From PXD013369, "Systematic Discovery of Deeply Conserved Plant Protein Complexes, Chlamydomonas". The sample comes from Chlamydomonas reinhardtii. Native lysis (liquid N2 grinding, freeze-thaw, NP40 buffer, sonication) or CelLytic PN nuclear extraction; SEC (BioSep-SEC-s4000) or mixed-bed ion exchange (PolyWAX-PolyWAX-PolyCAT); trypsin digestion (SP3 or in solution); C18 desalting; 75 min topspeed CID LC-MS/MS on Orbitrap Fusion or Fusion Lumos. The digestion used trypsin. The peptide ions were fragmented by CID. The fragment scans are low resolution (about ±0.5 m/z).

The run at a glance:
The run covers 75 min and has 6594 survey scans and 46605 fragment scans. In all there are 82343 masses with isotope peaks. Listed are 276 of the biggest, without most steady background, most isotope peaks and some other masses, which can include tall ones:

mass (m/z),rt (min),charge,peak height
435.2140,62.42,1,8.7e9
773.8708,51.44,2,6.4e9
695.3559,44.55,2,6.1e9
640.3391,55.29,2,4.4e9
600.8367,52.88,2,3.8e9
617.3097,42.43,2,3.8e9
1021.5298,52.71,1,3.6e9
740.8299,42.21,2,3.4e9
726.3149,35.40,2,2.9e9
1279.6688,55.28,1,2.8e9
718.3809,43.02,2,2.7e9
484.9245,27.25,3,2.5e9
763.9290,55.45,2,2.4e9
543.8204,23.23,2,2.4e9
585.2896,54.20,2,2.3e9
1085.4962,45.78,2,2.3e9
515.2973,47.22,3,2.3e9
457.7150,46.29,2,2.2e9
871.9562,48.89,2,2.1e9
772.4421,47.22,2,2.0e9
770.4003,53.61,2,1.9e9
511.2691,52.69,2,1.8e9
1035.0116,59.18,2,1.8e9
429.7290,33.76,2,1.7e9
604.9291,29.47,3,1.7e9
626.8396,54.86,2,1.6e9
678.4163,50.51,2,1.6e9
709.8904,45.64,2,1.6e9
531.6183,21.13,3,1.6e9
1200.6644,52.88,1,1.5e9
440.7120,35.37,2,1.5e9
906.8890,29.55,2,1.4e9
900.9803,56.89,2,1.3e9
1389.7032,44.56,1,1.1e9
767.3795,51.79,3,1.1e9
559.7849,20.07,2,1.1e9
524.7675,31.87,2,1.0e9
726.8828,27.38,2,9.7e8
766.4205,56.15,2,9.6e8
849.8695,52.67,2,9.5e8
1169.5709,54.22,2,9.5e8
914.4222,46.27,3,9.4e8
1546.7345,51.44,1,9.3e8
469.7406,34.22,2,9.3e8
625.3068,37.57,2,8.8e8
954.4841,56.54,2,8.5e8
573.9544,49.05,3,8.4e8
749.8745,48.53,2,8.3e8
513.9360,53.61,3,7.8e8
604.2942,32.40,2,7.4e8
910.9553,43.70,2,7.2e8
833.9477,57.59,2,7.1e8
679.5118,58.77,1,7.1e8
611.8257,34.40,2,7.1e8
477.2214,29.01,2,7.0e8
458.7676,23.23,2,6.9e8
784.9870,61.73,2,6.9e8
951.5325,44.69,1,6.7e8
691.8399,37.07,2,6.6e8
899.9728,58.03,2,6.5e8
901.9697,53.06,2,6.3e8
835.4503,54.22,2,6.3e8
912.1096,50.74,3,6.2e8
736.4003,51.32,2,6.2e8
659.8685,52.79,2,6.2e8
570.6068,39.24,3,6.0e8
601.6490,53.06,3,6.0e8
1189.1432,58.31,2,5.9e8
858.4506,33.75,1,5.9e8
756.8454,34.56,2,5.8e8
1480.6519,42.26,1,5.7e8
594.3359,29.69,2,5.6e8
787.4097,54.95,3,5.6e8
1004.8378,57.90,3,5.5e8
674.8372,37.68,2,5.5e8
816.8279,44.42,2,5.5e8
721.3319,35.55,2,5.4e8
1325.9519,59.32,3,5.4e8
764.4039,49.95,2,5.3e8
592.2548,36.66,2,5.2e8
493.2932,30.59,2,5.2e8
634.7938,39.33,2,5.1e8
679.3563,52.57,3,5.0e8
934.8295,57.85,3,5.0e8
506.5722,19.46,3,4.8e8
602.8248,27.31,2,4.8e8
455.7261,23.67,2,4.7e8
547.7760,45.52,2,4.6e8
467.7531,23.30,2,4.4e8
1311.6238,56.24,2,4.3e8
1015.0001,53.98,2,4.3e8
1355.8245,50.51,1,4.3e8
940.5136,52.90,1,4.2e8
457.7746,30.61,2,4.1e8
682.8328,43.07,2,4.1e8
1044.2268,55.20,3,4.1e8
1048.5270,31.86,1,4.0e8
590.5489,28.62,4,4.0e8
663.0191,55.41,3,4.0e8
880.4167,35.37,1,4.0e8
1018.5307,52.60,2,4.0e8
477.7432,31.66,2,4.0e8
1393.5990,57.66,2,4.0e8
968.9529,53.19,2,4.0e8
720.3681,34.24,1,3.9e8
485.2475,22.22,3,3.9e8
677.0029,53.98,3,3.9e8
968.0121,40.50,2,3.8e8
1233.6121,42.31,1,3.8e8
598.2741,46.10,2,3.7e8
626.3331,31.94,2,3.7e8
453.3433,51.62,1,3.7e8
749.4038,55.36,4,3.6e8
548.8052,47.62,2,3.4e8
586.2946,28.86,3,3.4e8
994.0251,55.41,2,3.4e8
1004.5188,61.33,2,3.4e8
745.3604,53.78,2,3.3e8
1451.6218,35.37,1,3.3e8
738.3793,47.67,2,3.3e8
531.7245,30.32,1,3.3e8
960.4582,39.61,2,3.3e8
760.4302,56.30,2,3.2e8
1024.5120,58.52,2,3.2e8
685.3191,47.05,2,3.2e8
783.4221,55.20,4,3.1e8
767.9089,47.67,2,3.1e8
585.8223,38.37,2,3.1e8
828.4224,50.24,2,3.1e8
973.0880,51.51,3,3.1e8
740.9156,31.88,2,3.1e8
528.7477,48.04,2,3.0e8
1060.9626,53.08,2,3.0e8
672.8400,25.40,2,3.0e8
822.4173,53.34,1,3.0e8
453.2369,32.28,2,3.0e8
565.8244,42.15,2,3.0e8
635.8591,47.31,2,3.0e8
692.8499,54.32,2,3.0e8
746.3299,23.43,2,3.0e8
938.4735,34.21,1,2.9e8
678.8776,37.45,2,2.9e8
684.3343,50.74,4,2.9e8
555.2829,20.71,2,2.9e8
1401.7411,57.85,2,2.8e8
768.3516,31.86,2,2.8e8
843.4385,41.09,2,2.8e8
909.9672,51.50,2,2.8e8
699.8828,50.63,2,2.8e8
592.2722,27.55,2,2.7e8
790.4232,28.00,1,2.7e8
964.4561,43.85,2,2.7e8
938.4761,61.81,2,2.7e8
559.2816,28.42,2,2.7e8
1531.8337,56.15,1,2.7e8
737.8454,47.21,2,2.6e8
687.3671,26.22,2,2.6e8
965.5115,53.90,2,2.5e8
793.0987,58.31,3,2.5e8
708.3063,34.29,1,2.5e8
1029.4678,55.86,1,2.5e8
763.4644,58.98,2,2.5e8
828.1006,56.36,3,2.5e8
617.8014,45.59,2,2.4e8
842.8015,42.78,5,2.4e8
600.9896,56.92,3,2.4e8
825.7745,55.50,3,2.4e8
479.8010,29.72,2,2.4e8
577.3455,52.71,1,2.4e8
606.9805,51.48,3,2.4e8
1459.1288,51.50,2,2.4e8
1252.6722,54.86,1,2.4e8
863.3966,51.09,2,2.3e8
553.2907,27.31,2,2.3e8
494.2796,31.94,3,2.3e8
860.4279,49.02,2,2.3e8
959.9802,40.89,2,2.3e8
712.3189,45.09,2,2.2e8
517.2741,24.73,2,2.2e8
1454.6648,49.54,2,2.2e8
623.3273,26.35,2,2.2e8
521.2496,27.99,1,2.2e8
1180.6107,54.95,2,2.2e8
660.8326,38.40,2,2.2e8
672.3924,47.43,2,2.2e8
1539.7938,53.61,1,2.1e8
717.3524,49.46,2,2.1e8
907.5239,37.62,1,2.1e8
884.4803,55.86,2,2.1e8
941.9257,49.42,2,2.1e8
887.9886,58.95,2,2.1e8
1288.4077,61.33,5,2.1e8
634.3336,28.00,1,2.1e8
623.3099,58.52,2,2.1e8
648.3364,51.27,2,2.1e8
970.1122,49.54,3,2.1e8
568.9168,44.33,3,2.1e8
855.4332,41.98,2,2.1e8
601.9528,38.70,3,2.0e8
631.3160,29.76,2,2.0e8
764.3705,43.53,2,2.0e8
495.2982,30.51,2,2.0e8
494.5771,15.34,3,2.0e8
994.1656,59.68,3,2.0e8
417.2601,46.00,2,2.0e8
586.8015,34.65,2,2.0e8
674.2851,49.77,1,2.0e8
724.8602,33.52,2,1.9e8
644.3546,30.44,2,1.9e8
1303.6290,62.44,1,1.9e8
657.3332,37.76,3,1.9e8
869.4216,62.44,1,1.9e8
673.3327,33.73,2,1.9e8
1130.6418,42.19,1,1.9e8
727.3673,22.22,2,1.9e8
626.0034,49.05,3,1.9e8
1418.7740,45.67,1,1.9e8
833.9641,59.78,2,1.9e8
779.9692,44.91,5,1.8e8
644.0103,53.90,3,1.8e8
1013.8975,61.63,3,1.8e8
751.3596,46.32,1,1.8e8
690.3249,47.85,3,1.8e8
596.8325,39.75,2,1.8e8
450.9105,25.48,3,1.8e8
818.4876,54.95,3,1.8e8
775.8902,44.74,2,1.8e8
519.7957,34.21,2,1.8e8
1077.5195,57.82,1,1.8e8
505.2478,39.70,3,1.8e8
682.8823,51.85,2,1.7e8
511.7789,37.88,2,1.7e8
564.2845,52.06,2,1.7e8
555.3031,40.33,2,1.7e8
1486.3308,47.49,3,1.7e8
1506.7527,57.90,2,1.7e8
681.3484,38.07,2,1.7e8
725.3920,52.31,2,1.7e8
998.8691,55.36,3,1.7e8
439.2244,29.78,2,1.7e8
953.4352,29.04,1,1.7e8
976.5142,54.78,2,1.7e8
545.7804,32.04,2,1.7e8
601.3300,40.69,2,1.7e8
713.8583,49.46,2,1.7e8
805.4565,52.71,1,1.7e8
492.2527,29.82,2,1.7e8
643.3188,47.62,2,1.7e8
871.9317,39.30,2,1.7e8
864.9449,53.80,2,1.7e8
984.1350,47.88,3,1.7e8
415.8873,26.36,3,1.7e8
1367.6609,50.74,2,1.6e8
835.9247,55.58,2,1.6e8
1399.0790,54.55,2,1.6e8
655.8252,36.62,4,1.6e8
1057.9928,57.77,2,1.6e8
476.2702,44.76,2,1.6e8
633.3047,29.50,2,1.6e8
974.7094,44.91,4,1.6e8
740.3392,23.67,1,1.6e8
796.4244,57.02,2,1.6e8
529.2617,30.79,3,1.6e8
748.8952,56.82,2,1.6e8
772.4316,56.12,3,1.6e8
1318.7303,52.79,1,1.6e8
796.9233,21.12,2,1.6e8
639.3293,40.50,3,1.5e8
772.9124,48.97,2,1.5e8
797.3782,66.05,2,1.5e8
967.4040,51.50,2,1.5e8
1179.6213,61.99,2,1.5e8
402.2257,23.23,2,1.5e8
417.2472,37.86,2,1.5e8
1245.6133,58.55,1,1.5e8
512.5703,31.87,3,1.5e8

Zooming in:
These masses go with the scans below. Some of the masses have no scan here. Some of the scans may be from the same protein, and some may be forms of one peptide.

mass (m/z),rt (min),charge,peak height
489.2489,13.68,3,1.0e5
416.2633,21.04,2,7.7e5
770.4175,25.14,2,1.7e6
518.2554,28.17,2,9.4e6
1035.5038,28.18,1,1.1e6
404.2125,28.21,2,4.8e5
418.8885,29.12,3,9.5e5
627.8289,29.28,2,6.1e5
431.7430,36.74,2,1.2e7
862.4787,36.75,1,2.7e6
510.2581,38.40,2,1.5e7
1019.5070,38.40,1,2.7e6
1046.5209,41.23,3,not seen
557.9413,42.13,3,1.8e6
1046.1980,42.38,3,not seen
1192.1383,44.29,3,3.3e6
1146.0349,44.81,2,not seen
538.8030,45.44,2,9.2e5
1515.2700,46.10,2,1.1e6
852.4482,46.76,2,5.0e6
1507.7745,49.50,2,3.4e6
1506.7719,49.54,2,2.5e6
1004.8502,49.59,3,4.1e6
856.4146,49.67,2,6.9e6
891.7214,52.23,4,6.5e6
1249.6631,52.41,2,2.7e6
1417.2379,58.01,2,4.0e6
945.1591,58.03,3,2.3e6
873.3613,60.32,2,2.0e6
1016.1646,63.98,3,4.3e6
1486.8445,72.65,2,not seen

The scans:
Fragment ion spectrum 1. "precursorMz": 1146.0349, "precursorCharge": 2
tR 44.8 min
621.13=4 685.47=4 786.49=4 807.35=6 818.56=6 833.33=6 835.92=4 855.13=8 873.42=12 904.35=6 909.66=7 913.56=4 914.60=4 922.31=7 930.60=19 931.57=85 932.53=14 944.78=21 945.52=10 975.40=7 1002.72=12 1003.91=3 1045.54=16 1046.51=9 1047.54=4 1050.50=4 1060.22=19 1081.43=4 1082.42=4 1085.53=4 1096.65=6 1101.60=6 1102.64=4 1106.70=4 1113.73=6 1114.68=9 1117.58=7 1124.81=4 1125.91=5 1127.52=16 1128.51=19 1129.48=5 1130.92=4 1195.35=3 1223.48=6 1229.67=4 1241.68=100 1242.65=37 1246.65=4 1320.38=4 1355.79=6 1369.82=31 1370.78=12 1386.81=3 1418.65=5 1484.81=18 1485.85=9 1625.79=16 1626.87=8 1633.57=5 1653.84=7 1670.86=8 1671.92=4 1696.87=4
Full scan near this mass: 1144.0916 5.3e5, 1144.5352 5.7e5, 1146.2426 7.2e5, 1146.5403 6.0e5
Fragment matches:
y8: 786.49
y9 +S: 873.42
y11 +TA: 1045.54
y13 +PV: 1241.68
y14 +K: 1369.82
y14 2+: 685.47
y15 +D: 1484.81
y16 +W: 1670.86
y16 2+: 835.92
y17 2+ +F: 909.66
y19 2+ +DA: 1002.72
y20 2+ +D: 1060.22
y21 2+ +D: 1117.58
b6: 621.13
b7 +W: 807.35
b8 +D: 922.31
b9 +K: 1050.50
b11 +PV: 1246.65
b13 +TA: 1418.65
y12-NH3: 1127.52
y16-NH3: 1653.84
b8-H2O: 904.35
b11-NH3: 1229.67
y11 iso1: 1046.51
y13 iso1: 1242.65
y14 iso1: 1370.78
y15 iso1: 1485.85
y16 iso1: 1671.92
Sequence: GDDDAFWDKPVTASAQQAAAAR [almost certain, 99%]
Source protein: WH1 domain-containing protein (CHLRE_07g339250v5, A0A2K3DKF3)

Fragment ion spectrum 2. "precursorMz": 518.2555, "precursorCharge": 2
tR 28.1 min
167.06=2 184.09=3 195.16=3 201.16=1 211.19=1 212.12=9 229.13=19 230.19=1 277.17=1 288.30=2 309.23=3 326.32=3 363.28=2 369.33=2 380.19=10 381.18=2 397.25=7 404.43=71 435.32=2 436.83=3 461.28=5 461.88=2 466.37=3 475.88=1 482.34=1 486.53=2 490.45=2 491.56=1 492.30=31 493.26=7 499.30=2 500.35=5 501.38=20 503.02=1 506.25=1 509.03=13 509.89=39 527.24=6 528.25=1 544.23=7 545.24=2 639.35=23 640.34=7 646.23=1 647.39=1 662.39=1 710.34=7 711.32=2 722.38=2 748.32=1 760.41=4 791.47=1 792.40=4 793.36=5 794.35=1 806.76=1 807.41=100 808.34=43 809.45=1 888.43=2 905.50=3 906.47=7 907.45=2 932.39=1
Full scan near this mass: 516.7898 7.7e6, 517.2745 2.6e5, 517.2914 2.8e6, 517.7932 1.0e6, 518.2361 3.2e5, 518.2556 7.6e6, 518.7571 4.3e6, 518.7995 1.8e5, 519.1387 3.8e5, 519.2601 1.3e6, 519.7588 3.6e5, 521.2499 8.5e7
Fragment matches:
y4: 492.30
y5 +F: 639.35
y6 +A: 710.34
y7 +P: 807.41
y7 2+: 404.43
y8 2+ +N: 461.28
b2 +NN: 229.13
b4 +PA: 397.25
b5 +F: 544.23
b2-NH3: 212.12
b3-NH3: 309.23
b4-NH3: 380.19
b5-NH3: 527.24
prec-H2O 2+: 509.03
b4-NH3 iso1: 381.18
y4 iso1: 493.26
b5-NH3 iso1: 528.25
b5 iso1: 545.24
y5 iso1: 640.34
y6 iso1: 711.32
y7 iso1: 808.34
Sequence: NNPAFGM[Oxidation]LR [almost certain, 99%]
Source protein: Ubiquitin receptor RAD23 (CHLRE_08g366400v5, A0A2K3DGX6)

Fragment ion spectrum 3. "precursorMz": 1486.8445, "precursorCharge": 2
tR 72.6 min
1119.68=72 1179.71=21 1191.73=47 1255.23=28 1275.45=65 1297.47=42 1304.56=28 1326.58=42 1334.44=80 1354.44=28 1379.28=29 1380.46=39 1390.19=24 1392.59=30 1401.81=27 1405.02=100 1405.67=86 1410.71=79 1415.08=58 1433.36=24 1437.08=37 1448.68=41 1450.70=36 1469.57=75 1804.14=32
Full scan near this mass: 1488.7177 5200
Fragment matches: none made
Sequence: unidentified

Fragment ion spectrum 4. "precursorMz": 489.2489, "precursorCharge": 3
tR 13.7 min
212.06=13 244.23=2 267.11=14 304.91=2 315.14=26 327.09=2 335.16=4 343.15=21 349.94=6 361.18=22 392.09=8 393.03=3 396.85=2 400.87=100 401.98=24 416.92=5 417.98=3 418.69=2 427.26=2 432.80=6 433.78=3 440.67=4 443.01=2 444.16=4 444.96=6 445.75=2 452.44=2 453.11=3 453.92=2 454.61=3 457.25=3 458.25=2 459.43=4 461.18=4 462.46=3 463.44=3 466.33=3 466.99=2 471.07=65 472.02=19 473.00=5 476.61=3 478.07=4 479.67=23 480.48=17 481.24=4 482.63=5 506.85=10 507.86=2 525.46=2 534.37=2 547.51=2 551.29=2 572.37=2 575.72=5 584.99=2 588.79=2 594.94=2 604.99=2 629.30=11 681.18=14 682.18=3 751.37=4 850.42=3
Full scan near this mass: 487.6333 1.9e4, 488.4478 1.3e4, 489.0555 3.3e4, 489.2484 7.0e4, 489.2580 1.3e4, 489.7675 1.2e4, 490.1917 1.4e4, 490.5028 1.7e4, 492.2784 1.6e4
Fragment matches: none made
Sequence: no reliable match

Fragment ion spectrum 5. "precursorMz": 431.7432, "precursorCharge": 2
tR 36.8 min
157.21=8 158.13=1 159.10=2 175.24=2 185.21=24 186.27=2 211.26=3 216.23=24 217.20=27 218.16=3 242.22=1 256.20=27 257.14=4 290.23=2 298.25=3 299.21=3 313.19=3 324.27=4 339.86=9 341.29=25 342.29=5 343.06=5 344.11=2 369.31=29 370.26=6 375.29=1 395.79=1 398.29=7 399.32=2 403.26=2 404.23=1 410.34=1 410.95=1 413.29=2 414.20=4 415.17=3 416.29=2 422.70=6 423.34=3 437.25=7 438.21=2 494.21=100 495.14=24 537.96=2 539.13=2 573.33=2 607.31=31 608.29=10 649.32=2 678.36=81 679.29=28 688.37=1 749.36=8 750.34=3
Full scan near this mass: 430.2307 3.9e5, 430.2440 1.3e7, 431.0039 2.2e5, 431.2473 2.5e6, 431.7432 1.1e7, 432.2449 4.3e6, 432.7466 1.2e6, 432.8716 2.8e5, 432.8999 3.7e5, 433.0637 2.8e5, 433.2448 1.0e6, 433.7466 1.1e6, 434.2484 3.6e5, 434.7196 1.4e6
Fragment matches:
y3 +FDR: 437.25
y4 +G: 494.21
y5 +L: 607.31
y6 +A: 678.36
y6 2+: 339.86
y7 +A: 749.36
b2 +LA: 185.21
b3 +A: 256.20
b4 +L: 369.31
a4: 341.29
a5: 398.29
b4 iso1: 370.26
y3 iso1: 438.21
y4 iso1: 495.14
y5 iso1: 608.29
y6 iso1: 679.29
y7 iso1: 750.34
Sequence: LAALGFDR [almost certain, 99%]
Source protein: Ubiquitin receptor RAD23 (CHLRE_08g366400v5, A0A2K3DGX6)

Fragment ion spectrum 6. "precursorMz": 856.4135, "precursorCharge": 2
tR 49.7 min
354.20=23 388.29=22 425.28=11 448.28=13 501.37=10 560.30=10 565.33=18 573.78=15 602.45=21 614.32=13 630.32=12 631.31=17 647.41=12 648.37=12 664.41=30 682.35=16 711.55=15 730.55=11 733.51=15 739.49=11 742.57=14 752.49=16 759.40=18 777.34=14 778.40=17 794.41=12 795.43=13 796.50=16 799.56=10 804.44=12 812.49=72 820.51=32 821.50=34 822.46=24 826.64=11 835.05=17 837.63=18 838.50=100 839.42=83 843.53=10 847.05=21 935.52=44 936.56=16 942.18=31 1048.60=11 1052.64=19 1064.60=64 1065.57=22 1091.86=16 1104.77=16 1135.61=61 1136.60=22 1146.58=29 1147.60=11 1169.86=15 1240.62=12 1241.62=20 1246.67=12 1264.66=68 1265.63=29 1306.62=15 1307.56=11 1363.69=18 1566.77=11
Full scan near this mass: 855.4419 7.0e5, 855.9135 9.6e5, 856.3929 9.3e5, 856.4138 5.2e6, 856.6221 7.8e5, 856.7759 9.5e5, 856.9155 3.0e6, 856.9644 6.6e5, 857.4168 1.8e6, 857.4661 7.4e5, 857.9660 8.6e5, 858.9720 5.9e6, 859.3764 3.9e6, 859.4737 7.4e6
Fragment matches:
y4: 388.29
y5 +I: 501.37
y6 +T: 602.45
y7 +M: 733.51
y8 +S: 820.51
y9 +D: 935.52
y10 +E: 1064.60
y11 +A: 1135.61
y12 +E: 1264.66
y13 +V: 1363.69
y13 2+: 682.35
y14 2+ +N: 739.49
b4: 448.28
b6 +EA: 648.37
b7 +E: 777.34
y12-H2O: 1246.67
b5-NH3: 560.30
b6-H2O: 630.32
b6-NH3: 631.31
b7-H2O: 759.40
b12-H2O: 1306.62
y9 iso1: 936.56
y10 iso1: 1065.57
y11 iso1: 1136.60
y12 iso1: 1265.63
Sequence: SFNVEAEDSMTIGALK [almost certain, 99%]
Source protein: Ubiquitin receptor RAD23 (CHLRE_08g366400v5, A0A2K3DGX6)

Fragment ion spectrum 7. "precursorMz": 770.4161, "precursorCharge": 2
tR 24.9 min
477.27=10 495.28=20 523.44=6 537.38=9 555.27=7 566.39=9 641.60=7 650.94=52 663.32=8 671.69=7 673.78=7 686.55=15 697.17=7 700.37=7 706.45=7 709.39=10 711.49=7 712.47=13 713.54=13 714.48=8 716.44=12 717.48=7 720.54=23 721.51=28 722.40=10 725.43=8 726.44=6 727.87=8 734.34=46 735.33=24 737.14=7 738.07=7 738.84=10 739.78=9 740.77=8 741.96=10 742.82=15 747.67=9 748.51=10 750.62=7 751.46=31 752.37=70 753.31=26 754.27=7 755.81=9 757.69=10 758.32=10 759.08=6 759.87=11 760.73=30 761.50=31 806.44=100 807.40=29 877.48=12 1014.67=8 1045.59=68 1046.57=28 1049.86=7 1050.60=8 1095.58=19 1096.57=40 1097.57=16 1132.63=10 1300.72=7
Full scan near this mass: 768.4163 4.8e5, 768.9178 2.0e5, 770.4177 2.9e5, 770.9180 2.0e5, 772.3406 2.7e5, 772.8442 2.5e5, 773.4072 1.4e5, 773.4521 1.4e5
Fragment matches:
y7: 709.39
y8 +P: 806.44
y9 +A: 877.48
y11 +PA: 1045.59
y11 2+: 523.44
y12 +S: 1132.63
y14 +PA: 1300.72
y14 2+: 650.94
y15 2+ +A: 686.55
b6: 495.28
b8 +PA: 663.32
b9 +A: 734.34
b6-H2O: 477.27
b9-H2O: 716.44
a9: 706.45
prec-H2O 2+: 761.50
b9-H2O iso1: 717.48
b9 iso1: 735.33
y8 iso1: 807.40
y11 iso1: 1046.57
Sequence: APAPASPAAPPPSGPVR [almost certain, 99%]
Source protein: WH1 domain-containing protein (CHLRE_07g339250v5, A0A2K3DKF3)

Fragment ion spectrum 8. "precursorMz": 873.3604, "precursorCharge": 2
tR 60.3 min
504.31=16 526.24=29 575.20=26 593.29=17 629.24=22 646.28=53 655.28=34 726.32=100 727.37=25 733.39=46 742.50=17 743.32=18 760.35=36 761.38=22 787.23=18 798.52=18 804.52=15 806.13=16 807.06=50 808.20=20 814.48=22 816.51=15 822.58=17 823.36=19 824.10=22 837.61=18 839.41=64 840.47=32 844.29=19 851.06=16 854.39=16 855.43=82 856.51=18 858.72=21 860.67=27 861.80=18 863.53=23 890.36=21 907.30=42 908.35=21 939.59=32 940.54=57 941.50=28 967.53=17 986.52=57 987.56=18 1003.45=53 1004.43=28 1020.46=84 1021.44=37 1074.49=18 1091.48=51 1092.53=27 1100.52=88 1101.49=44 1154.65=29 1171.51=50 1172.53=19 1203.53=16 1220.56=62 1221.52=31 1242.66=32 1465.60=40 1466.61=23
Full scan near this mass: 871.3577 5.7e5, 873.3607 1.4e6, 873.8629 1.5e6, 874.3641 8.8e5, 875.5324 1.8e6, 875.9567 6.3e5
Fragment matches:
y4: 526.24
y5 +E: 655.28
y6 +A: 726.32
y7 +L: 839.41
y8 +F: 986.52
y9 +N: 1100.52
y10 +A: 1171.51
y11 +A: 1242.66
b4: 504.31
b5 +A: 575.20
b6 +A: 646.28
b7 +N: 760.35
b8 +F: 907.30
b9 +L: 1020.46
b10 +A: 1091.48
b11 +E: 1220.56
b13 +NM: 1465.60
b6-NH3: 629.24
b7-NH3: 743.32
b8-NH3: 890.36
b9-NH3: 1003.45
b10-NH3: 1074.49
b11-NH3: 1203.53
y6 iso1: 727.37
b7 iso1: 761.38
y7 iso1: 840.47
b8 iso1: 908.35
y8 iso1: 987.56
b9-NH3 iso1: 1004.43
b9 iso1: 1021.44
b10 iso1: 1092.53
y9 iso1: 1101.49
y10 iso1: 1172.53
b11 iso1: 1221.52
b13 iso1: 1466.61
Sequence: NEEMAANFLAENMFD [almost certain, 99%]
Source protein: Ubiquitin receptor RAD23 (CHLRE_08g366400v5, A0A2K3DGX6)

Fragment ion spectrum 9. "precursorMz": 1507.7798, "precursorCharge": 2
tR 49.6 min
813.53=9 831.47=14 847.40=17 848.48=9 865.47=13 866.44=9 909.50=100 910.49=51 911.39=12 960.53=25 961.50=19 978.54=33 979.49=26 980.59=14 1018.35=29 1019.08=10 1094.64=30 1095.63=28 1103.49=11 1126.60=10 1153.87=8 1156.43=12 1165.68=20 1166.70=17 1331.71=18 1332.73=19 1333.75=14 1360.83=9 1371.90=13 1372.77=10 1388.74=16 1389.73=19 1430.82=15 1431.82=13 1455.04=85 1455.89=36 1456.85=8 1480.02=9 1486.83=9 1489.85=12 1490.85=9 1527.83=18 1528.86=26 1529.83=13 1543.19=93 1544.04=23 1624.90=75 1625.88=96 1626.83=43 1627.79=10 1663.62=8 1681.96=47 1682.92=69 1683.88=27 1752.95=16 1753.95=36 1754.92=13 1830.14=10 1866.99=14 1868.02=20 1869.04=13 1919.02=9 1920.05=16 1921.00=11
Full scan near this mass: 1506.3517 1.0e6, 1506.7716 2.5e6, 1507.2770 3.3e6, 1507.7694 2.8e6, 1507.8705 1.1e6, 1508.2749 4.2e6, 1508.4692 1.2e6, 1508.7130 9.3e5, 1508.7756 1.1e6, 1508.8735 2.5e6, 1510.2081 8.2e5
Fragment matches:
y9: 909.50
y10 +A: 980.59
y12 +GG: 1094.64
y13 +A: 1165.68
y15 +PA: 1333.75
y16 +P: 1430.82
y17 +P: 1527.83
y18 +P: 1624.90
y19 +G: 1681.96
y20 +A: 1752.95
y21 +N: 1866.99
y23 2+ +PA: 1018.35
y26 2+ +TGI: 1153.87
b8: 865.47
b9 +I: 978.54
b13: 1331.71
b14 +G: 1388.74
b20: 1919.02
y22-H2O: 1920.05
b8-H2O: 847.40
b9-H2O: 960.53
a14: 1360.83
b8-H2O iso1: 848.48
b8 iso1: 866.44
y9 iso1: 910.49
b9-H2O iso1: 961.50
b9 iso1: 979.49
y13 iso1: 1166.70
b13 iso1: 1332.73
y16 iso1: 1431.82
y21 iso1: 1868.02
Sequence: AVEYLMTGIPANAGPPPPAAGGAPPAAAQAQR at M+2 [highly likely, 85%]; else AVEYLMTGIPAN[Deamidated]AGPPPPAAGGAPPAAAQAQR at M+1 [less likely, 5%]
A deamidated peptide is hard to tell from a heavier isotope of the unmodified one.
Source protein: Ubiquitin receptor RAD23 (CHLRE_08g366400v5, A0A2K3DGX6)

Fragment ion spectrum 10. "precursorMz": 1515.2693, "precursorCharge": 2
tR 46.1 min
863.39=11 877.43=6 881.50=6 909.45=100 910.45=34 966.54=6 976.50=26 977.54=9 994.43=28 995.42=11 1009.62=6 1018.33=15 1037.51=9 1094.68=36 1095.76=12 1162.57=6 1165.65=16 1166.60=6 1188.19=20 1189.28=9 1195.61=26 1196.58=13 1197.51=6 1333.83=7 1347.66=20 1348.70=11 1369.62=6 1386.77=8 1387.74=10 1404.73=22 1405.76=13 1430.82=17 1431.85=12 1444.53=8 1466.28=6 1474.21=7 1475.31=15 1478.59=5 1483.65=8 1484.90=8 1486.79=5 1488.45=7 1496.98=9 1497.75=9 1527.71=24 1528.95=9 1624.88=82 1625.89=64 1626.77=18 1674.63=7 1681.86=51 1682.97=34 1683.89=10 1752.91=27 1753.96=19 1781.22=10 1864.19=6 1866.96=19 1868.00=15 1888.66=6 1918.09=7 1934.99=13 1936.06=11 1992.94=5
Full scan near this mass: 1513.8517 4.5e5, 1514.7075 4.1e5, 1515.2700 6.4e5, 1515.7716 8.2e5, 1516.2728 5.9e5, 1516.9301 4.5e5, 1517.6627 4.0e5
Fragment matches:
y9: 909.45
y11 +GA: 1037.51
y12 +G: 1094.68
y13 +A: 1165.65
y15 +PA: 1333.83
y16 +P: 1430.82
y17 +P: 1527.71
y18 +P: 1624.88
y19 +G: 1681.86
y20 +A: 1752.91
y20 2+: 877.43
y21 +N: 1866.96
y23 2+ +PA: 1018.33
b8: 881.50
b9 +I: 994.43
b11 +PA: 1162.57
b13 +NA: 1347.66
b14 +G: 1404.73
b20: 1934.99
b8-H2O: 863.39
b9-H2O: 976.50
b14-H2O: 1386.77
b14-NH3: 1387.74
b15-H2O: 1483.65
b15-NH3: 1484.90
b20-NH3: 1918.09
a9: 966.54
y9 iso1: 910.45
b9-H2O iso1: 977.54
b9 iso1: 995.42
y12 iso1: 1095.76
y13 iso1: 1166.60
b13 iso1: 1348.70
b14 iso1: 1405.76
y16 iso1: 1431.85
y18 iso1: 1625.89
y19 iso1: 1682.97
y20 iso1: 1753.96
y21 iso1: 1868.00
b20 iso1: 1936.06
Sequence: AVEYLM[Oxidation]TGIPANAGPPPPAAGGAPPAAAQAQR at M+1 [highly likely, 90%]
Source protein: Ubiquitin receptor RAD23 (CHLRE_08g366400v5, A0A2K3DGX6)

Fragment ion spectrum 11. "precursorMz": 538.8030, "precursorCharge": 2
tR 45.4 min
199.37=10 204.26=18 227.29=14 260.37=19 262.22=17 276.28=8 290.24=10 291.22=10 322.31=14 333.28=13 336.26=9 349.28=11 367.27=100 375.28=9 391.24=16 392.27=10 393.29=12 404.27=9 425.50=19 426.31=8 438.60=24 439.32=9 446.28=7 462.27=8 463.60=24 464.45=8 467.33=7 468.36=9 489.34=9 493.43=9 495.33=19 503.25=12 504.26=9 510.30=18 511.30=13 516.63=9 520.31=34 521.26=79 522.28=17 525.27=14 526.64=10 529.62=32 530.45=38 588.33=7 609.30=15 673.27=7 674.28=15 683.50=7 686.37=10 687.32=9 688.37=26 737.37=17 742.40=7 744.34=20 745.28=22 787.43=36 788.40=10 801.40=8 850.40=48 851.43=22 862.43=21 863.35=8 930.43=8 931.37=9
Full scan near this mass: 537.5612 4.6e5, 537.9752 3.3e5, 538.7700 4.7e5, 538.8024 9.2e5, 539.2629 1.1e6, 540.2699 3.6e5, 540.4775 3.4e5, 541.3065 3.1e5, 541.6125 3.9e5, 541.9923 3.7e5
Fragment matches:
y2 +EK: 276.28
y3 +D: 391.24
y4 +A: 462.27
y5 +F: 609.30
y6 +Q: 737.37
y7 +L: 850.40
b2 +LL: 227.29
b4 +LQ: 468.36
b6 +FA: 686.37
b7 +D: 801.40
b8 +E: 930.43
b3-H2O: 322.31
prec-H2O 2+: 529.62
y7 iso1: 851.43
Sequence: LLLQFADEK [almost certain, 99%]
Source protein: Inhibitor of growth protein N-terminal histone-binding domain-containing protein (CHLRE_07g357650v5, A0A2K3DLR4)

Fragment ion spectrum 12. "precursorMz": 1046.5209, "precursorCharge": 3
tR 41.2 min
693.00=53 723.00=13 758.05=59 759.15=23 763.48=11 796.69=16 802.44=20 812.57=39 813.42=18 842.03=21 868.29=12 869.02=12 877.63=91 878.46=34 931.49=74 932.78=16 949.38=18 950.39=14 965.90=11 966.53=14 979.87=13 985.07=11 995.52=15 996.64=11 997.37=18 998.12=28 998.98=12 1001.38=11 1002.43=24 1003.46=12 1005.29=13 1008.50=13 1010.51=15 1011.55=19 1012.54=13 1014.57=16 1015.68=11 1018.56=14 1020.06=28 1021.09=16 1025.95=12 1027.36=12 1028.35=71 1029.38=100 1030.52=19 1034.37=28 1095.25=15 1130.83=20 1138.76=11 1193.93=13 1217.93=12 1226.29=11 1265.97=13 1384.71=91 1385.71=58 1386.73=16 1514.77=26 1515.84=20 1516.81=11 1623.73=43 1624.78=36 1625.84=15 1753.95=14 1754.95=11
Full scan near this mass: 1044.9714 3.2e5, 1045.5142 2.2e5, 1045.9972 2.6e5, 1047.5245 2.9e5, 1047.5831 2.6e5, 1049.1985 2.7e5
Fragment matches:
y7: 763.48
y9 +AN[Deamidated]: 949.38
y14: 1384.71
y14 2+: 693.00
y17 +PAA: 1623.73
y17 2+: 812.57
y21 2+: 1029.38
b16: 1514.77
b16 2+: 758.05
b18 2+ +PA: 842.03
b19 +A: 1753.95
b19 2+: 877.63
b22 2+ +PPA: 1010.51
b24 2+ +AV: 1095.25
b25 2+ +A: 1130.83
y14 iso1: 1385.71
b16 iso1: 1515.84
y17 iso1: 1624.78
b19 iso1: 1754.95
Sequence: APHATPPPAAAVQYAAPAAPPAAVAN[Deamidated]GVSDEEK [highly likely, 85%]
Source protein: WH1 domain-containing protein (CHLRE_07g339250v5, A0A2K3DKF3)

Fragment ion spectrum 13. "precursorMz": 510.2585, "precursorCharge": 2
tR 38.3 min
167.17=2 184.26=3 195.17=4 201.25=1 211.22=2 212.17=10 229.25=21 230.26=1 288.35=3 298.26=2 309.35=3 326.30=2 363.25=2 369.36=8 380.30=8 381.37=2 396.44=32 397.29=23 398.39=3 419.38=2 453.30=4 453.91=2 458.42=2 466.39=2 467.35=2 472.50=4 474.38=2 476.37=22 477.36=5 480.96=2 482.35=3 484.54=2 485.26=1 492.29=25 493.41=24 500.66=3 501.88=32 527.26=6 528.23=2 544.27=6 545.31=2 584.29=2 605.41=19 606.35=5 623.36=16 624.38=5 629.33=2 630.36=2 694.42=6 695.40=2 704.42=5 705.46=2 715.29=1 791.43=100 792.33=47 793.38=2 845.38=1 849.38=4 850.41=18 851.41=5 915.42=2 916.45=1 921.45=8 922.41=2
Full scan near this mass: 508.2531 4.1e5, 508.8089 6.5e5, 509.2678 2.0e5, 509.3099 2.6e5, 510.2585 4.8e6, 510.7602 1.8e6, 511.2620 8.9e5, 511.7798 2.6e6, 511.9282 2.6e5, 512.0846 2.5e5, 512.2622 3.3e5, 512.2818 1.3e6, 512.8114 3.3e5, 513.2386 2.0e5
Compared with scan 2, the neutral mass is about 15.99 Da lighter. Shared peaks include scan 2's b2 and b5. Shifted by that mass, divided by the ion's charge: scan 2's y4 to 476.37, y5 to 623.36, y6 to 694.42, y7 to 791.43, y7 2+ to 396.44.
Fragment matches:
y2 +LR: 288.35
y3 +M: 419.38
y4 +G: 476.37
y5 +F: 623.36
y6 +A: 694.42
y7 +P: 791.43
y7 2+: 396.44
y8 2+ +N: 453.30
b2 +NN: 229.25
b5 +PAF: 544.27
y5-H2O: 605.41
b2-NH3: 212.17
b4-NH3: 380.30
b5-NH3: 527.26
a3: 298.26
a7: 704.42
b4-NH3 iso1: 381.37
y4 iso1: 477.36
b5-NH3 iso1: 528.23
b5 iso1: 545.31
y5 iso1: 624.38
y6 iso1: 695.40
y7 iso1: 792.33
Sequence: NNPAFGMLR [almost certain, 99%]
Source protein: Ubiquitin receptor RAD23 (CHLRE_08g366400v5, A0A2K3DGX6)

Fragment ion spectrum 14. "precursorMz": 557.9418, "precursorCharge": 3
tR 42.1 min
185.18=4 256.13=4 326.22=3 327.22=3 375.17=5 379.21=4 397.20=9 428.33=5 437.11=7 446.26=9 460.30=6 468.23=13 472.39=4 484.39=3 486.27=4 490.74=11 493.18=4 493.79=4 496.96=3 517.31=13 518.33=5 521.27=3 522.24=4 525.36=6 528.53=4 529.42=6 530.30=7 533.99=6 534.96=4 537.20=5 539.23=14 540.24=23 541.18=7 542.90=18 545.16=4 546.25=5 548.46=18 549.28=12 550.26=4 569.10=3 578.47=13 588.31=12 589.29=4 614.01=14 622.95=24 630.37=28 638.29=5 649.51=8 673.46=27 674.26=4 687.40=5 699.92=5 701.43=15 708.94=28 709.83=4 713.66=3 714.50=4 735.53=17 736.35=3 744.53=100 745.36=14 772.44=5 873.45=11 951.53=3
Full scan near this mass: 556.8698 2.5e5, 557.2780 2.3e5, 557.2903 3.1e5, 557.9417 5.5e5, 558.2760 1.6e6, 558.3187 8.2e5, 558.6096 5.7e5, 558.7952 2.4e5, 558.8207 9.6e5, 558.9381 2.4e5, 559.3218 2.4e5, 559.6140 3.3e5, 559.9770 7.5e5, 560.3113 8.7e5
Fragment matches:
y4: 537.20
y10 2+: 622.95
y11 2+ +T: 673.46
y12 2+ +A: 708.94
y13 2+ +A: 744.53
b2 +AL: 185.18
b3 +A: 256.13
b5 +AT: 428.33
y6 or y13-H2O 2+: 735.53
Sequence: ALAATGEWHVVMAC[Carbamidomethyl]R [highly likely, 90%]
Source protein: Protochlorophyllide reductase, chloroplastic (PORA, Q39617)

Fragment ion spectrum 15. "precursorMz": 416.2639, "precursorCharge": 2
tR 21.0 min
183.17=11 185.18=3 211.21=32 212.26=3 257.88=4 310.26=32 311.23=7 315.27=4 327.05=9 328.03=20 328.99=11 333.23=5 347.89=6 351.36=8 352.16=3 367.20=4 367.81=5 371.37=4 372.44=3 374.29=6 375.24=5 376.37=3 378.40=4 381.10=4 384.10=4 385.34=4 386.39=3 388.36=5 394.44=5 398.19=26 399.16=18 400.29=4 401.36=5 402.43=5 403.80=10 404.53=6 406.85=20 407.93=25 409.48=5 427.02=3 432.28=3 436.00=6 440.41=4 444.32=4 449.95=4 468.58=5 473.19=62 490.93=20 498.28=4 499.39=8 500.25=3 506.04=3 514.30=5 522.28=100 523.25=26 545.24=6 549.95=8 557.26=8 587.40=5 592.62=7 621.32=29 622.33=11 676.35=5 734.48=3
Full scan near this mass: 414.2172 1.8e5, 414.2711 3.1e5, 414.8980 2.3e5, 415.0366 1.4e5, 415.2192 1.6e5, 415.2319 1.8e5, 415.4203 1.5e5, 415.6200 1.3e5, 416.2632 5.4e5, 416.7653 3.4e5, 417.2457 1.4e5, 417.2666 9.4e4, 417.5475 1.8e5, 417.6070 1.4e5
Fragment matches:
y4: 522.28
y5 +V: 621.32
y6 +L: 734.48
b2 +PL: 211.21
b3 +V: 310.26
b6 +PIR: 676.35
a2: 183.17
y4 iso1: 523.25
y5 iso1: 622.33
Sequence: PLVPIRH [almost certain, 98%]
Source protein: U6 snRNA-associated Sm-like protein LSm8 (LSM8, A8J0Q9)

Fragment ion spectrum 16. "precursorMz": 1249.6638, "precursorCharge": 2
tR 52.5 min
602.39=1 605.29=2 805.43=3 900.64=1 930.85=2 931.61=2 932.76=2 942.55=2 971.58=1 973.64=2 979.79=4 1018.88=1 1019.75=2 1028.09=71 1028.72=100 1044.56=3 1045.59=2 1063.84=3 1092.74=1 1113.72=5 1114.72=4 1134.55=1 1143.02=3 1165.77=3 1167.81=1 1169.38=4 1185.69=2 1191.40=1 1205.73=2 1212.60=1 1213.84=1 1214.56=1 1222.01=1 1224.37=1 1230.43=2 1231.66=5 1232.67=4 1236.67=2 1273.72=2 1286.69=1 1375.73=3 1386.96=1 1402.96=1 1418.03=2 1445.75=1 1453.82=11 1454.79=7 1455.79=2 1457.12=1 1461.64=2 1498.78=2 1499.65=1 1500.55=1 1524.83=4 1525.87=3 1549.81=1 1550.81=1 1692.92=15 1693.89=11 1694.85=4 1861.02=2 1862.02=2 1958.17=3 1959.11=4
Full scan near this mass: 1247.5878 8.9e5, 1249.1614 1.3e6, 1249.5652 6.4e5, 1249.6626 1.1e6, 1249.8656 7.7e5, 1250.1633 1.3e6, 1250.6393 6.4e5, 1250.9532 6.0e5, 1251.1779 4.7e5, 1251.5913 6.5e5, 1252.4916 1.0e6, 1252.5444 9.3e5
Fragment matches:
y9: 971.58
y11 +AA: 1113.72
y15: 1453.82
y16 +A: 1524.83
y18 +PA: 1692.92
y21 +PPA: 1958.17
y21 2+: 979.79
y22 2+ +P: 1028.09
y23 2+ +A: 1063.84
b10: 805.43
b13 +PAA: 1044.56
b18: 1455.79
y11 iso1: 1114.72
y15 iso1: 1454.79
y16 iso1: 1525.87
y18 iso1: 1693.89
y21 iso1: 1959.11
Sequence: AAATGAPPPAPAAPAGDAAASNLANLLR at M+1 [almost certain, 99%]
Source protein: WH1 domain-containing protein (CHLRE_07g339250v5, A0A2K3DKF3)

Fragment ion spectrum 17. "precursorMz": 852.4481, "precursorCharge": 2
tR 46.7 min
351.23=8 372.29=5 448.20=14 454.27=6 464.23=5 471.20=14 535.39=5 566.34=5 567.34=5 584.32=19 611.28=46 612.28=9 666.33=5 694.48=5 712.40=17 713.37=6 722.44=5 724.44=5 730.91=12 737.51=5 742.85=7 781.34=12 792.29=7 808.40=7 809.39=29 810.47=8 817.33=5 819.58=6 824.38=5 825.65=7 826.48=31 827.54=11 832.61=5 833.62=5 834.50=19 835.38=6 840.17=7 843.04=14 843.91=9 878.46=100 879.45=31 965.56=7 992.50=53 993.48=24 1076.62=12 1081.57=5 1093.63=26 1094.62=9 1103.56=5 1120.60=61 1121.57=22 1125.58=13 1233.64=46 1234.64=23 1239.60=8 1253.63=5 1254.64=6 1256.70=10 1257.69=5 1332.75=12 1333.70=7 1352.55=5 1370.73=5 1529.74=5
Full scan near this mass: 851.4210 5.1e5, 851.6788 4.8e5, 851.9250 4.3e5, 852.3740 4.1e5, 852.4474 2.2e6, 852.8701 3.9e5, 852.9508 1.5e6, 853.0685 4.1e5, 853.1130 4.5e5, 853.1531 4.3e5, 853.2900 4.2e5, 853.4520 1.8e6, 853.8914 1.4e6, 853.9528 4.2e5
Fragment matches:
y3 +C[Carbamidomethyl]IR: 448.20
y4 +Y: 611.28
y5 +I: 724.44
y6 +G: 781.34
y7 +P: 878.46
y8 +N: 992.50
y9 +Q: 1120.60
y10 +I: 1233.64
y11 +V: 1332.75
y12 2+ +Q: 730.91
b4: 372.29
b5 +V: 471.20
b6 +I: 584.32
b7 +Q: 712.40
b8 +N: 826.48
b11 +PGI: 1093.63
b12 +Y: 1256.70
b14 +C[Carbamidomethyl]I: 1529.74
y9-NH3: 1103.56
b5-NH3: 454.27
b6-H2O: 566.34
b6-NH3: 567.34
b7-H2O: 694.48
b8-H2O: 808.40
b8-NH3: 809.39
b11-NH3: 1076.62
b12-NH3: 1239.60
y4 iso1: 612.28
b7 iso1: 713.37
b8-NH3 iso1: 810.47
b8 iso1: 827.54
y7 iso1: 879.45
y8 iso1: 993.48
b11 iso1: 1094.62
y9 iso1: 1121.57
y10 iso1: 1234.64
b12 iso1: 1257.69
y11 iso1: 1333.70
Sequence: SGVQVIQNPGIYC[Carbamidomethyl]IR [almost certain, 99%]
Source protein: U6 snRNA-associated Sm-like protein LSm8 (LSM8, A8J0Q9)

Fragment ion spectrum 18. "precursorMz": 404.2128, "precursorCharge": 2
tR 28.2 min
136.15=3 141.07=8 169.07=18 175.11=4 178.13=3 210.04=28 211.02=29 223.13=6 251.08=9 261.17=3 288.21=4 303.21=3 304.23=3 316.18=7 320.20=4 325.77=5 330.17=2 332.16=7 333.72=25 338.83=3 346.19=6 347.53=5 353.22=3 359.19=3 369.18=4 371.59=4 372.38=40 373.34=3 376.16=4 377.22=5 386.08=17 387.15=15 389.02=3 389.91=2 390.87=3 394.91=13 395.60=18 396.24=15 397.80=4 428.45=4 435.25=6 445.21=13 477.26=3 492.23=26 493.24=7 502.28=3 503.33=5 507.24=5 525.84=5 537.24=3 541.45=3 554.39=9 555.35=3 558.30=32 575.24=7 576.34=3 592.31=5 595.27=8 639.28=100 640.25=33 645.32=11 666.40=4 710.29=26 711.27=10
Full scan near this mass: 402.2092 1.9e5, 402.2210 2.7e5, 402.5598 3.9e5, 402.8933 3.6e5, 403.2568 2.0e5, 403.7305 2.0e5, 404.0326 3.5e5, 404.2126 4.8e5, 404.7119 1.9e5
Compared with scan 2, this peptide measures about 228.09 Da lighter. The two peak together, so the shorter may have broken off the longer in the ion source. The peaks in common include that scan's y4, y5 and y6. Moved by the same mass: that scan's b4 to 169.07 (b2 here), b5 to 316.18 (b3 here).
Fragment matches:
y1 +R: 175.11
y3 +M[Oxidation]L: 435.25
y4 +G: 492.23
y5 +F: 639.28
y6 +A: 710.29
b2 +PA: 169.07
b3 +F: 316.18
b5-H2O: 502.28
a2: 141.07
y4 iso1: 493.24
y5 iso1: 640.25
y6 iso1: 711.27
Sequence: PAFGM[Oxidation]LR [almost certain, 99%]
Source protein: Ubiquitin receptor RAD23 (CHLRE_08g366400v5, A0A2K3DGX6)

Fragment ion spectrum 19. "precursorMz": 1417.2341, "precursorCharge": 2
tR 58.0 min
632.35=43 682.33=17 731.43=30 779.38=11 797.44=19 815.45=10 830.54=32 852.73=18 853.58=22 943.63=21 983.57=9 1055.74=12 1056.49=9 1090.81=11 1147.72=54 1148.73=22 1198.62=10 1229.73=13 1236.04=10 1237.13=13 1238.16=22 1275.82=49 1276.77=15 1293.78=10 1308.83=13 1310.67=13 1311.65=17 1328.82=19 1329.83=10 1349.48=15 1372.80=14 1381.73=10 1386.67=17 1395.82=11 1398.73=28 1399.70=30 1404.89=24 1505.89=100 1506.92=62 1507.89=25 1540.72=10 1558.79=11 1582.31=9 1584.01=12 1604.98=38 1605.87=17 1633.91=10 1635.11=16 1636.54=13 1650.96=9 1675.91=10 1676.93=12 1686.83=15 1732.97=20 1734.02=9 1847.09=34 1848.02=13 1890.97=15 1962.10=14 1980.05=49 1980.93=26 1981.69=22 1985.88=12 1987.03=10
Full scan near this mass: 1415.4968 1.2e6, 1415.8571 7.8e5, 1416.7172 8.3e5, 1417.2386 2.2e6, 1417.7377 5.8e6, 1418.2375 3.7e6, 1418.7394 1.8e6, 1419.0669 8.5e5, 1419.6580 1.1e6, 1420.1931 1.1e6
Fragment matches:
y5: 632.35
y6 +V: 731.43
y7 +V: 830.54
y8 +I: 943.63
y9 +F: 1090.81
y10 +G: 1147.72
y11 +Q: 1275.82
y12 +E: 1404.89
y13 +T: 1505.89
y14 +V: 1604.98
y15 +Q: 1732.97
y16 +N: 1847.09
y17 +D: 1962.10
b8: 815.45
b12: 1229.73
b15 +VTE: 1558.79
b16 +Q: 1686.83
b18 +GF: 1890.97
b8-H2O: 797.44
b13-H2O: 1310.67
b13-NH3: 1311.65
b15-H2O: 1540.72
y10 iso1: 1148.73
y11 iso1: 1276.77
y13 iso1: 1506.92
y14 iso1: 1605.87
y15 iso1: 1734.02
y16 iso1: 1848.02
Sequence: VLDDATTVGDNQVTEQGFIVVFIQPK [almost certain, 99%]
Source protein: Ubiquitin receptor RAD23 (CHLRE_08g366400v5, A0A2K3DGX6)

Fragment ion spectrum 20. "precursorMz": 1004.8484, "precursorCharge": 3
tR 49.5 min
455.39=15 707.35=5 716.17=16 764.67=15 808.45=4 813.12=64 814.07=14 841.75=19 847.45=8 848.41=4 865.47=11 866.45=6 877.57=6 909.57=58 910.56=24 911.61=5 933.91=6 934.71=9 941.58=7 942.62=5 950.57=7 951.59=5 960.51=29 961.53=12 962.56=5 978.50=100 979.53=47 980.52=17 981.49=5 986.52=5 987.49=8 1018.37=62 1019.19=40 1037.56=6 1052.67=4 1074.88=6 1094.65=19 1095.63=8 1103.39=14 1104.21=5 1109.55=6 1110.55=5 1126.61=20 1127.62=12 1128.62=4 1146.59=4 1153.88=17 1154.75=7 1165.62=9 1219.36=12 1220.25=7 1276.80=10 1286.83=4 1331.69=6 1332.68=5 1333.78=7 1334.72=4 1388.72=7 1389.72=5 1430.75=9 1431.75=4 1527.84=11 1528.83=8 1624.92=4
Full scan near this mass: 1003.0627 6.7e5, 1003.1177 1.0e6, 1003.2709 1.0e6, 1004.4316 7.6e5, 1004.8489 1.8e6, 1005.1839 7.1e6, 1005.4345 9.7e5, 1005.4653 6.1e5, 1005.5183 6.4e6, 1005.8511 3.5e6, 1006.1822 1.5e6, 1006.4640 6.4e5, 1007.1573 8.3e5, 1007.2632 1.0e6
Fragment matches:
y9: 909.57
y9 2+: 455.39
y10 +A: 980.52
y11 +G: 1037.56
y12 +G: 1094.65
y13 +A: 1165.62
y15 +PA: 1333.78
y16 +P: 1430.75
y16 2+: 716.17
y17 +P: 1527.84
y17 2+: 764.67
y18 +P: 1624.92
y18 2+: 813.12
y19 2+ +G: 841.75
y23 2+: 1018.37
y24 2+ +I: 1074.88
y25 2+ +G: 1103.39
y26 2+ +T: 1153.88
y27 2+ +M: 1219.36
b6: 707.35
b7 +T: 808.45
b8 +G: 865.47
b9 +I: 978.50
b11 +PA: 1146.59
b13 +NA: 1331.69
b14 +G: 1388.72
b23 2+: 1052.67
b8-H2O: 847.45
a9: 950.57
b8-H2O iso1: 848.41
b8 iso1: 866.45
y9 iso1: 910.56
b9 iso1: 979.53
y10 iso1: 981.49
y12 iso1: 1095.63
b13 iso1: 1332.68
y15 iso1: 1334.72
b14 iso1: 1389.72
y16 iso1: 1431.75
y17 iso1: 1528.83
Sequence: AVEYLMTGIPANAGPPPPAAGGAPPAAAQAQR [almost certain, 99%]
Source protein: Ubiquitin receptor RAD23 (CHLRE_08g366400v5, A0A2K3DGX6)

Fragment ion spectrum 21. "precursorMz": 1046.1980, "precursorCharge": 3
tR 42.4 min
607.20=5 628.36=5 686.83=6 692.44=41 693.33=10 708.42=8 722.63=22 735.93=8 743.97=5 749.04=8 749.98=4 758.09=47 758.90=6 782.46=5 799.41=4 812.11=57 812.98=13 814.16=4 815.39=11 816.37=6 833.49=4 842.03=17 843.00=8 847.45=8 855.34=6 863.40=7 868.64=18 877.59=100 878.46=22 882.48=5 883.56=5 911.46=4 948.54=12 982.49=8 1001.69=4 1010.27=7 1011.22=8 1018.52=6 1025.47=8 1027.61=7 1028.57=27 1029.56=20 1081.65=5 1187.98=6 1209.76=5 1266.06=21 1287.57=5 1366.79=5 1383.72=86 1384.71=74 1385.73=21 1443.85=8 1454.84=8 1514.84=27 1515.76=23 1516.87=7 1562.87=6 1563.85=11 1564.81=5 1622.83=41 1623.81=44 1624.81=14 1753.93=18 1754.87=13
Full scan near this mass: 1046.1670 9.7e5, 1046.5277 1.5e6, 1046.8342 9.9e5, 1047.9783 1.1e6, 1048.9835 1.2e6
Against scan 12, the neutral mass is about 0.97 Da lighter. The peaks in common include that scan's b16, b16 2+, b18 2+, b19, b19 2+, b22 2+ and y17 2+.
Fragment matches:
y5: 607.20
y9: 948.54
y14: 1383.72
y14 2+: 692.44
y15 +A: 1454.84
y17 +PA: 1622.83
y17 2+: 812.11
y18 2+ +A: 847.45
y21 2+ +QYA: 1028.57
b10: 911.46
b11 +A: 982.49
b12 +V: 1081.65
b13 +Q: 1209.76
b14 2+ +Y: 686.83
b15 +A: 1443.85
b15 2+: 722.63
b16 +A: 1514.84
b16 2+: 758.09
b18 2+ +PA: 842.03
b19 +A: 1753.93
b19 2+: 877.59
b22 2+ +PPA: 1010.27
b28 2+: 1266.06
b16-H2O 2+: 749.04
b19-H2O 2+: 868.64
y14 iso1: 1384.71
b16 iso1: 1515.76
y17 iso1: 1623.81
b19 iso1: 1754.87
Sequence: APHATPPPAAAVQYAAPAAPPAAVANGVSDEEK [highly likely, 90%]
Source protein: WH1 domain-containing protein (CHLRE_07g339250v5, A0A2K3DKF3)

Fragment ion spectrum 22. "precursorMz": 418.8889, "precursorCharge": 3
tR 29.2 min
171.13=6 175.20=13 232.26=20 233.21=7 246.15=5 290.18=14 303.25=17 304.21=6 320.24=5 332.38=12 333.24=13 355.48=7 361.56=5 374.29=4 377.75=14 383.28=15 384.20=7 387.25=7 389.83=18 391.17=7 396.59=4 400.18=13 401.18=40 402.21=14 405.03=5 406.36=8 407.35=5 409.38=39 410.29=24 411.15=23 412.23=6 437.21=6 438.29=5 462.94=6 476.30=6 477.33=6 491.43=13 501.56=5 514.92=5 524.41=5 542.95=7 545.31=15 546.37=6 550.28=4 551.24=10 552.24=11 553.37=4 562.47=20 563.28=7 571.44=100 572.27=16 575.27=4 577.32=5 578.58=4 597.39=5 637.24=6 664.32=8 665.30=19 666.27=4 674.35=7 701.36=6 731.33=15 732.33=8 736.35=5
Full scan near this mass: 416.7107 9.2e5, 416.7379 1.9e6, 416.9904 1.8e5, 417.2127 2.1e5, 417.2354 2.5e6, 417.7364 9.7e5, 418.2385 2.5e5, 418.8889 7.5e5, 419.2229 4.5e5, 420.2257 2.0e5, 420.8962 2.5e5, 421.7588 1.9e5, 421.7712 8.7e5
Fragment matches:
y3 +GVK: 303.25
y5 +EL: 545.31
y6 +E: 674.35
y7 +G: 731.33
y9 2+ +HI: 491.43
y10 2+ +C[Carbamidomethyl]: 571.44
y10-H2O 2+: 562.47
a3: 383.28
y5 iso1: 546.37
y7 iso1: 732.33
Sequence: LC[Carbamidomethyl]HIGEELGVK [almost certain, 99%]
Source protein: Uncharacterized protein (CHLRE_17g728900v5, A0A2K3CQU5)

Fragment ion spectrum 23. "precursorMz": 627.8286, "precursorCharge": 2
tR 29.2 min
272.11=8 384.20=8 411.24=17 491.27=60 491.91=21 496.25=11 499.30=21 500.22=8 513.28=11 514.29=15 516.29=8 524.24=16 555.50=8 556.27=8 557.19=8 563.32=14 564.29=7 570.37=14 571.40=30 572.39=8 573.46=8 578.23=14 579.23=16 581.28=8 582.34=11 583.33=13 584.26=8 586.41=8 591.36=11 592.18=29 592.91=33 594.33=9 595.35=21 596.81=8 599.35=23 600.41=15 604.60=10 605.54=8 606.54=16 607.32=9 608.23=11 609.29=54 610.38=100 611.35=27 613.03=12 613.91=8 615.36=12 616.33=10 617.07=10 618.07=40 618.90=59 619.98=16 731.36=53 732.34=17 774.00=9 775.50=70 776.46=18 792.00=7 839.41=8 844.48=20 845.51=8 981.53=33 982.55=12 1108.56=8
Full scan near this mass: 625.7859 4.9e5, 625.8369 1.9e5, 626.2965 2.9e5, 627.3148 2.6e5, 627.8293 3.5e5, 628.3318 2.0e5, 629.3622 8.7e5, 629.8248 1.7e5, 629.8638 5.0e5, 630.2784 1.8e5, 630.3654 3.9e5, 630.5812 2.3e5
The same neutral mass as scan 22, in a different charge state and at about the same time. Recurring here: that scan's y7, y9 2+ and y10 2+.
Fragment matches:
y7: 731.36
y8 +I: 844.48
y9 +H: 981.53
y9 2+: 491.27
y10 2+ +C[Carbamidomethyl]: 571.40
b3 +LC[Carbamidomethyl]H: 411.24
b4 +I: 524.24
b5 +G: 581.28
b7 +EE: 839.41
b10 +LGV: 1108.56
b5-H2O: 563.32
a4: 496.25
prec-H2O 2+: 618.90
y7 iso1: 732.34
y8 iso1: 845.51
y9 iso1: 982.55
Sequence: LC[Carbamidomethyl]HIGEELGVK [almost certain, 99%]
Source protein: Uncharacterized protein (CHLRE_17g728900v5, A0A2K3CQU5)

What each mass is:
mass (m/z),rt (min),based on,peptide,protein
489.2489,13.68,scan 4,unknown,-
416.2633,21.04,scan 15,PLVPIRH,LSM8
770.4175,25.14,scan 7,APAPASPAAPPPSGPVR,WH1 domain-containing protein (A0A2K3DKF3)
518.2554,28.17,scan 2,NNPAFGM[Oxidation]LR,Ubiquitin receptor RAD23 (A0A2K3DGX6)
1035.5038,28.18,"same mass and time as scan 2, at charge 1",NNPAFGM[Oxidation]LR,Ubiquitin receptor RAD23 (A0A2K3DGX6)
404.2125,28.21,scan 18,PAFGM[Oxidation]LR,Ubiquitin receptor RAD23 (A0A2K3DGX6)
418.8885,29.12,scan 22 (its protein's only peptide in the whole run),LC[Carbamidomethyl]HIGEELGVK,Uncharacterized protein (A0A2K3CQU5) (rests on one peptide)
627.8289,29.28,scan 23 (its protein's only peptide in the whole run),LC[Carbamidomethyl]HIGEELGVK,Uncharacterized protein (A0A2K3CQU5) (rests on one peptide)
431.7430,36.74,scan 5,LAALGFDR,Ubiquitin receptor RAD23 (A0A2K3DGX6)
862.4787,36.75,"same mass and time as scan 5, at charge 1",LAALGFDR,Ubiquitin receptor RAD23 (A0A2K3DGX6)
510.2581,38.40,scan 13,NNPAFGMLR,Ubiquitin receptor RAD23 (A0A2K3DGX6)
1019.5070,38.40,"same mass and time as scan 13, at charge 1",NNPAFGMLR,Ubiquitin receptor RAD23 (A0A2K3DGX6)
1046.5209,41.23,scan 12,APHATPPPAAAVQYAAPAAPPAAVAN[Deamidated]GVSDEEK,WH1 domain-containing protein (A0A2K3DKF3)
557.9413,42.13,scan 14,ALAATGEWHVVMAC[Carbamidomethyl]R,PORA
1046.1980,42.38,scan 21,APHATPPPAAAVQYAAPAAPPAAVANGVSDEEK,WH1 domain-containing protein (A0A2K3DKF3)
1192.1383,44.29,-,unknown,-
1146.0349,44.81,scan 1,GDDDAFWDKPVTASAQQAAAAR,WH1 domain-containing protein (A0A2K3DKF3)
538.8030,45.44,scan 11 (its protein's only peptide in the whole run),LLLQFADEK,Inhibitor of growth protein N-terminal histone-binding domain-containing protein (A0A2K3DLR4) (rests on one peptide)
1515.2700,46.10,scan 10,AVEYLM[Oxidation]TGIPANAGPPPPAAGGAPPAAAQAQR at M+1,Ubiquitin receptor RAD23 (A0A2K3DGX6)
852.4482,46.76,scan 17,SGVQVIQNPGIYC[Carbamidomethyl]IR,LSM8
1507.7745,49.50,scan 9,AVEYLMTGIPANAGPPPPAAGGAPPAAAQAQR at M+2,Ubiquitin receptor RAD23 (A0A2K3DGX6)
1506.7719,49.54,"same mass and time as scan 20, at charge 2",AVEYLMTGIPANAGPPPPAAGGAPPAAAQAQR,Ubiquitin receptor RAD23 (A0A2K3DGX6)
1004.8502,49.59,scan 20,AVEYLMTGIPANAGPPPPAAGGAPPAAAQAQR,Ubiquitin receptor RAD23 (A0A2K3DGX6)
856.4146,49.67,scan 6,SFNVEAEDSMTIGALK,Ubiquitin receptor RAD23 (A0A2K3DGX6)
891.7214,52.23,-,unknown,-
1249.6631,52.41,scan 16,AAATGAPPPAPAAPAGDAAASNLANLLR at M+1,WH1 domain-containing protein (A0A2K3DKF3)
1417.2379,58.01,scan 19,VLDDATTVGDNQVTEQGFIVVFIQPK,Ubiquitin receptor RAD23 (A0A2K3DGX6)
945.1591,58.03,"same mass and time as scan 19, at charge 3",VLDDATTVGDNQVTEQGFIVVFIQPK,Ubiquitin receptor RAD23 (A0A2K3DGX6)
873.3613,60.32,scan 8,NEEMAANFLAENMFD,Ubiquitin receptor RAD23 (A0A2K3DGX6)
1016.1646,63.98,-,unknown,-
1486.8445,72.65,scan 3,unknown,-

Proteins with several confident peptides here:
- Scans 1, 7, 12, 16 and 21: 4 peptides of WH1 domain-containing protein (CHLRE_07g339250v5, A0A2K3DKF3). These scans cover residues 175-224 and 322-371 of its 399 residues.
- Scans 2, 5, 6, 8, 9, 10, 13, 18, 19 and 20: 7 peptides of Ubiquitin receptor RAD23 (CHLRE_08g366400v5, A0A2K3DGX6). These scans cover residues 12-27, 50-75, 187-218, 272-280, 374-381 and 394-408 of its 408 residues.
- Scans 15 and 17: 2 peptides of U6 snRNA-associated Sm-like protein LSm8 (LSM8, A8J0Q9). These scans cover residues 53-67 and 94-100 of its 100 residues.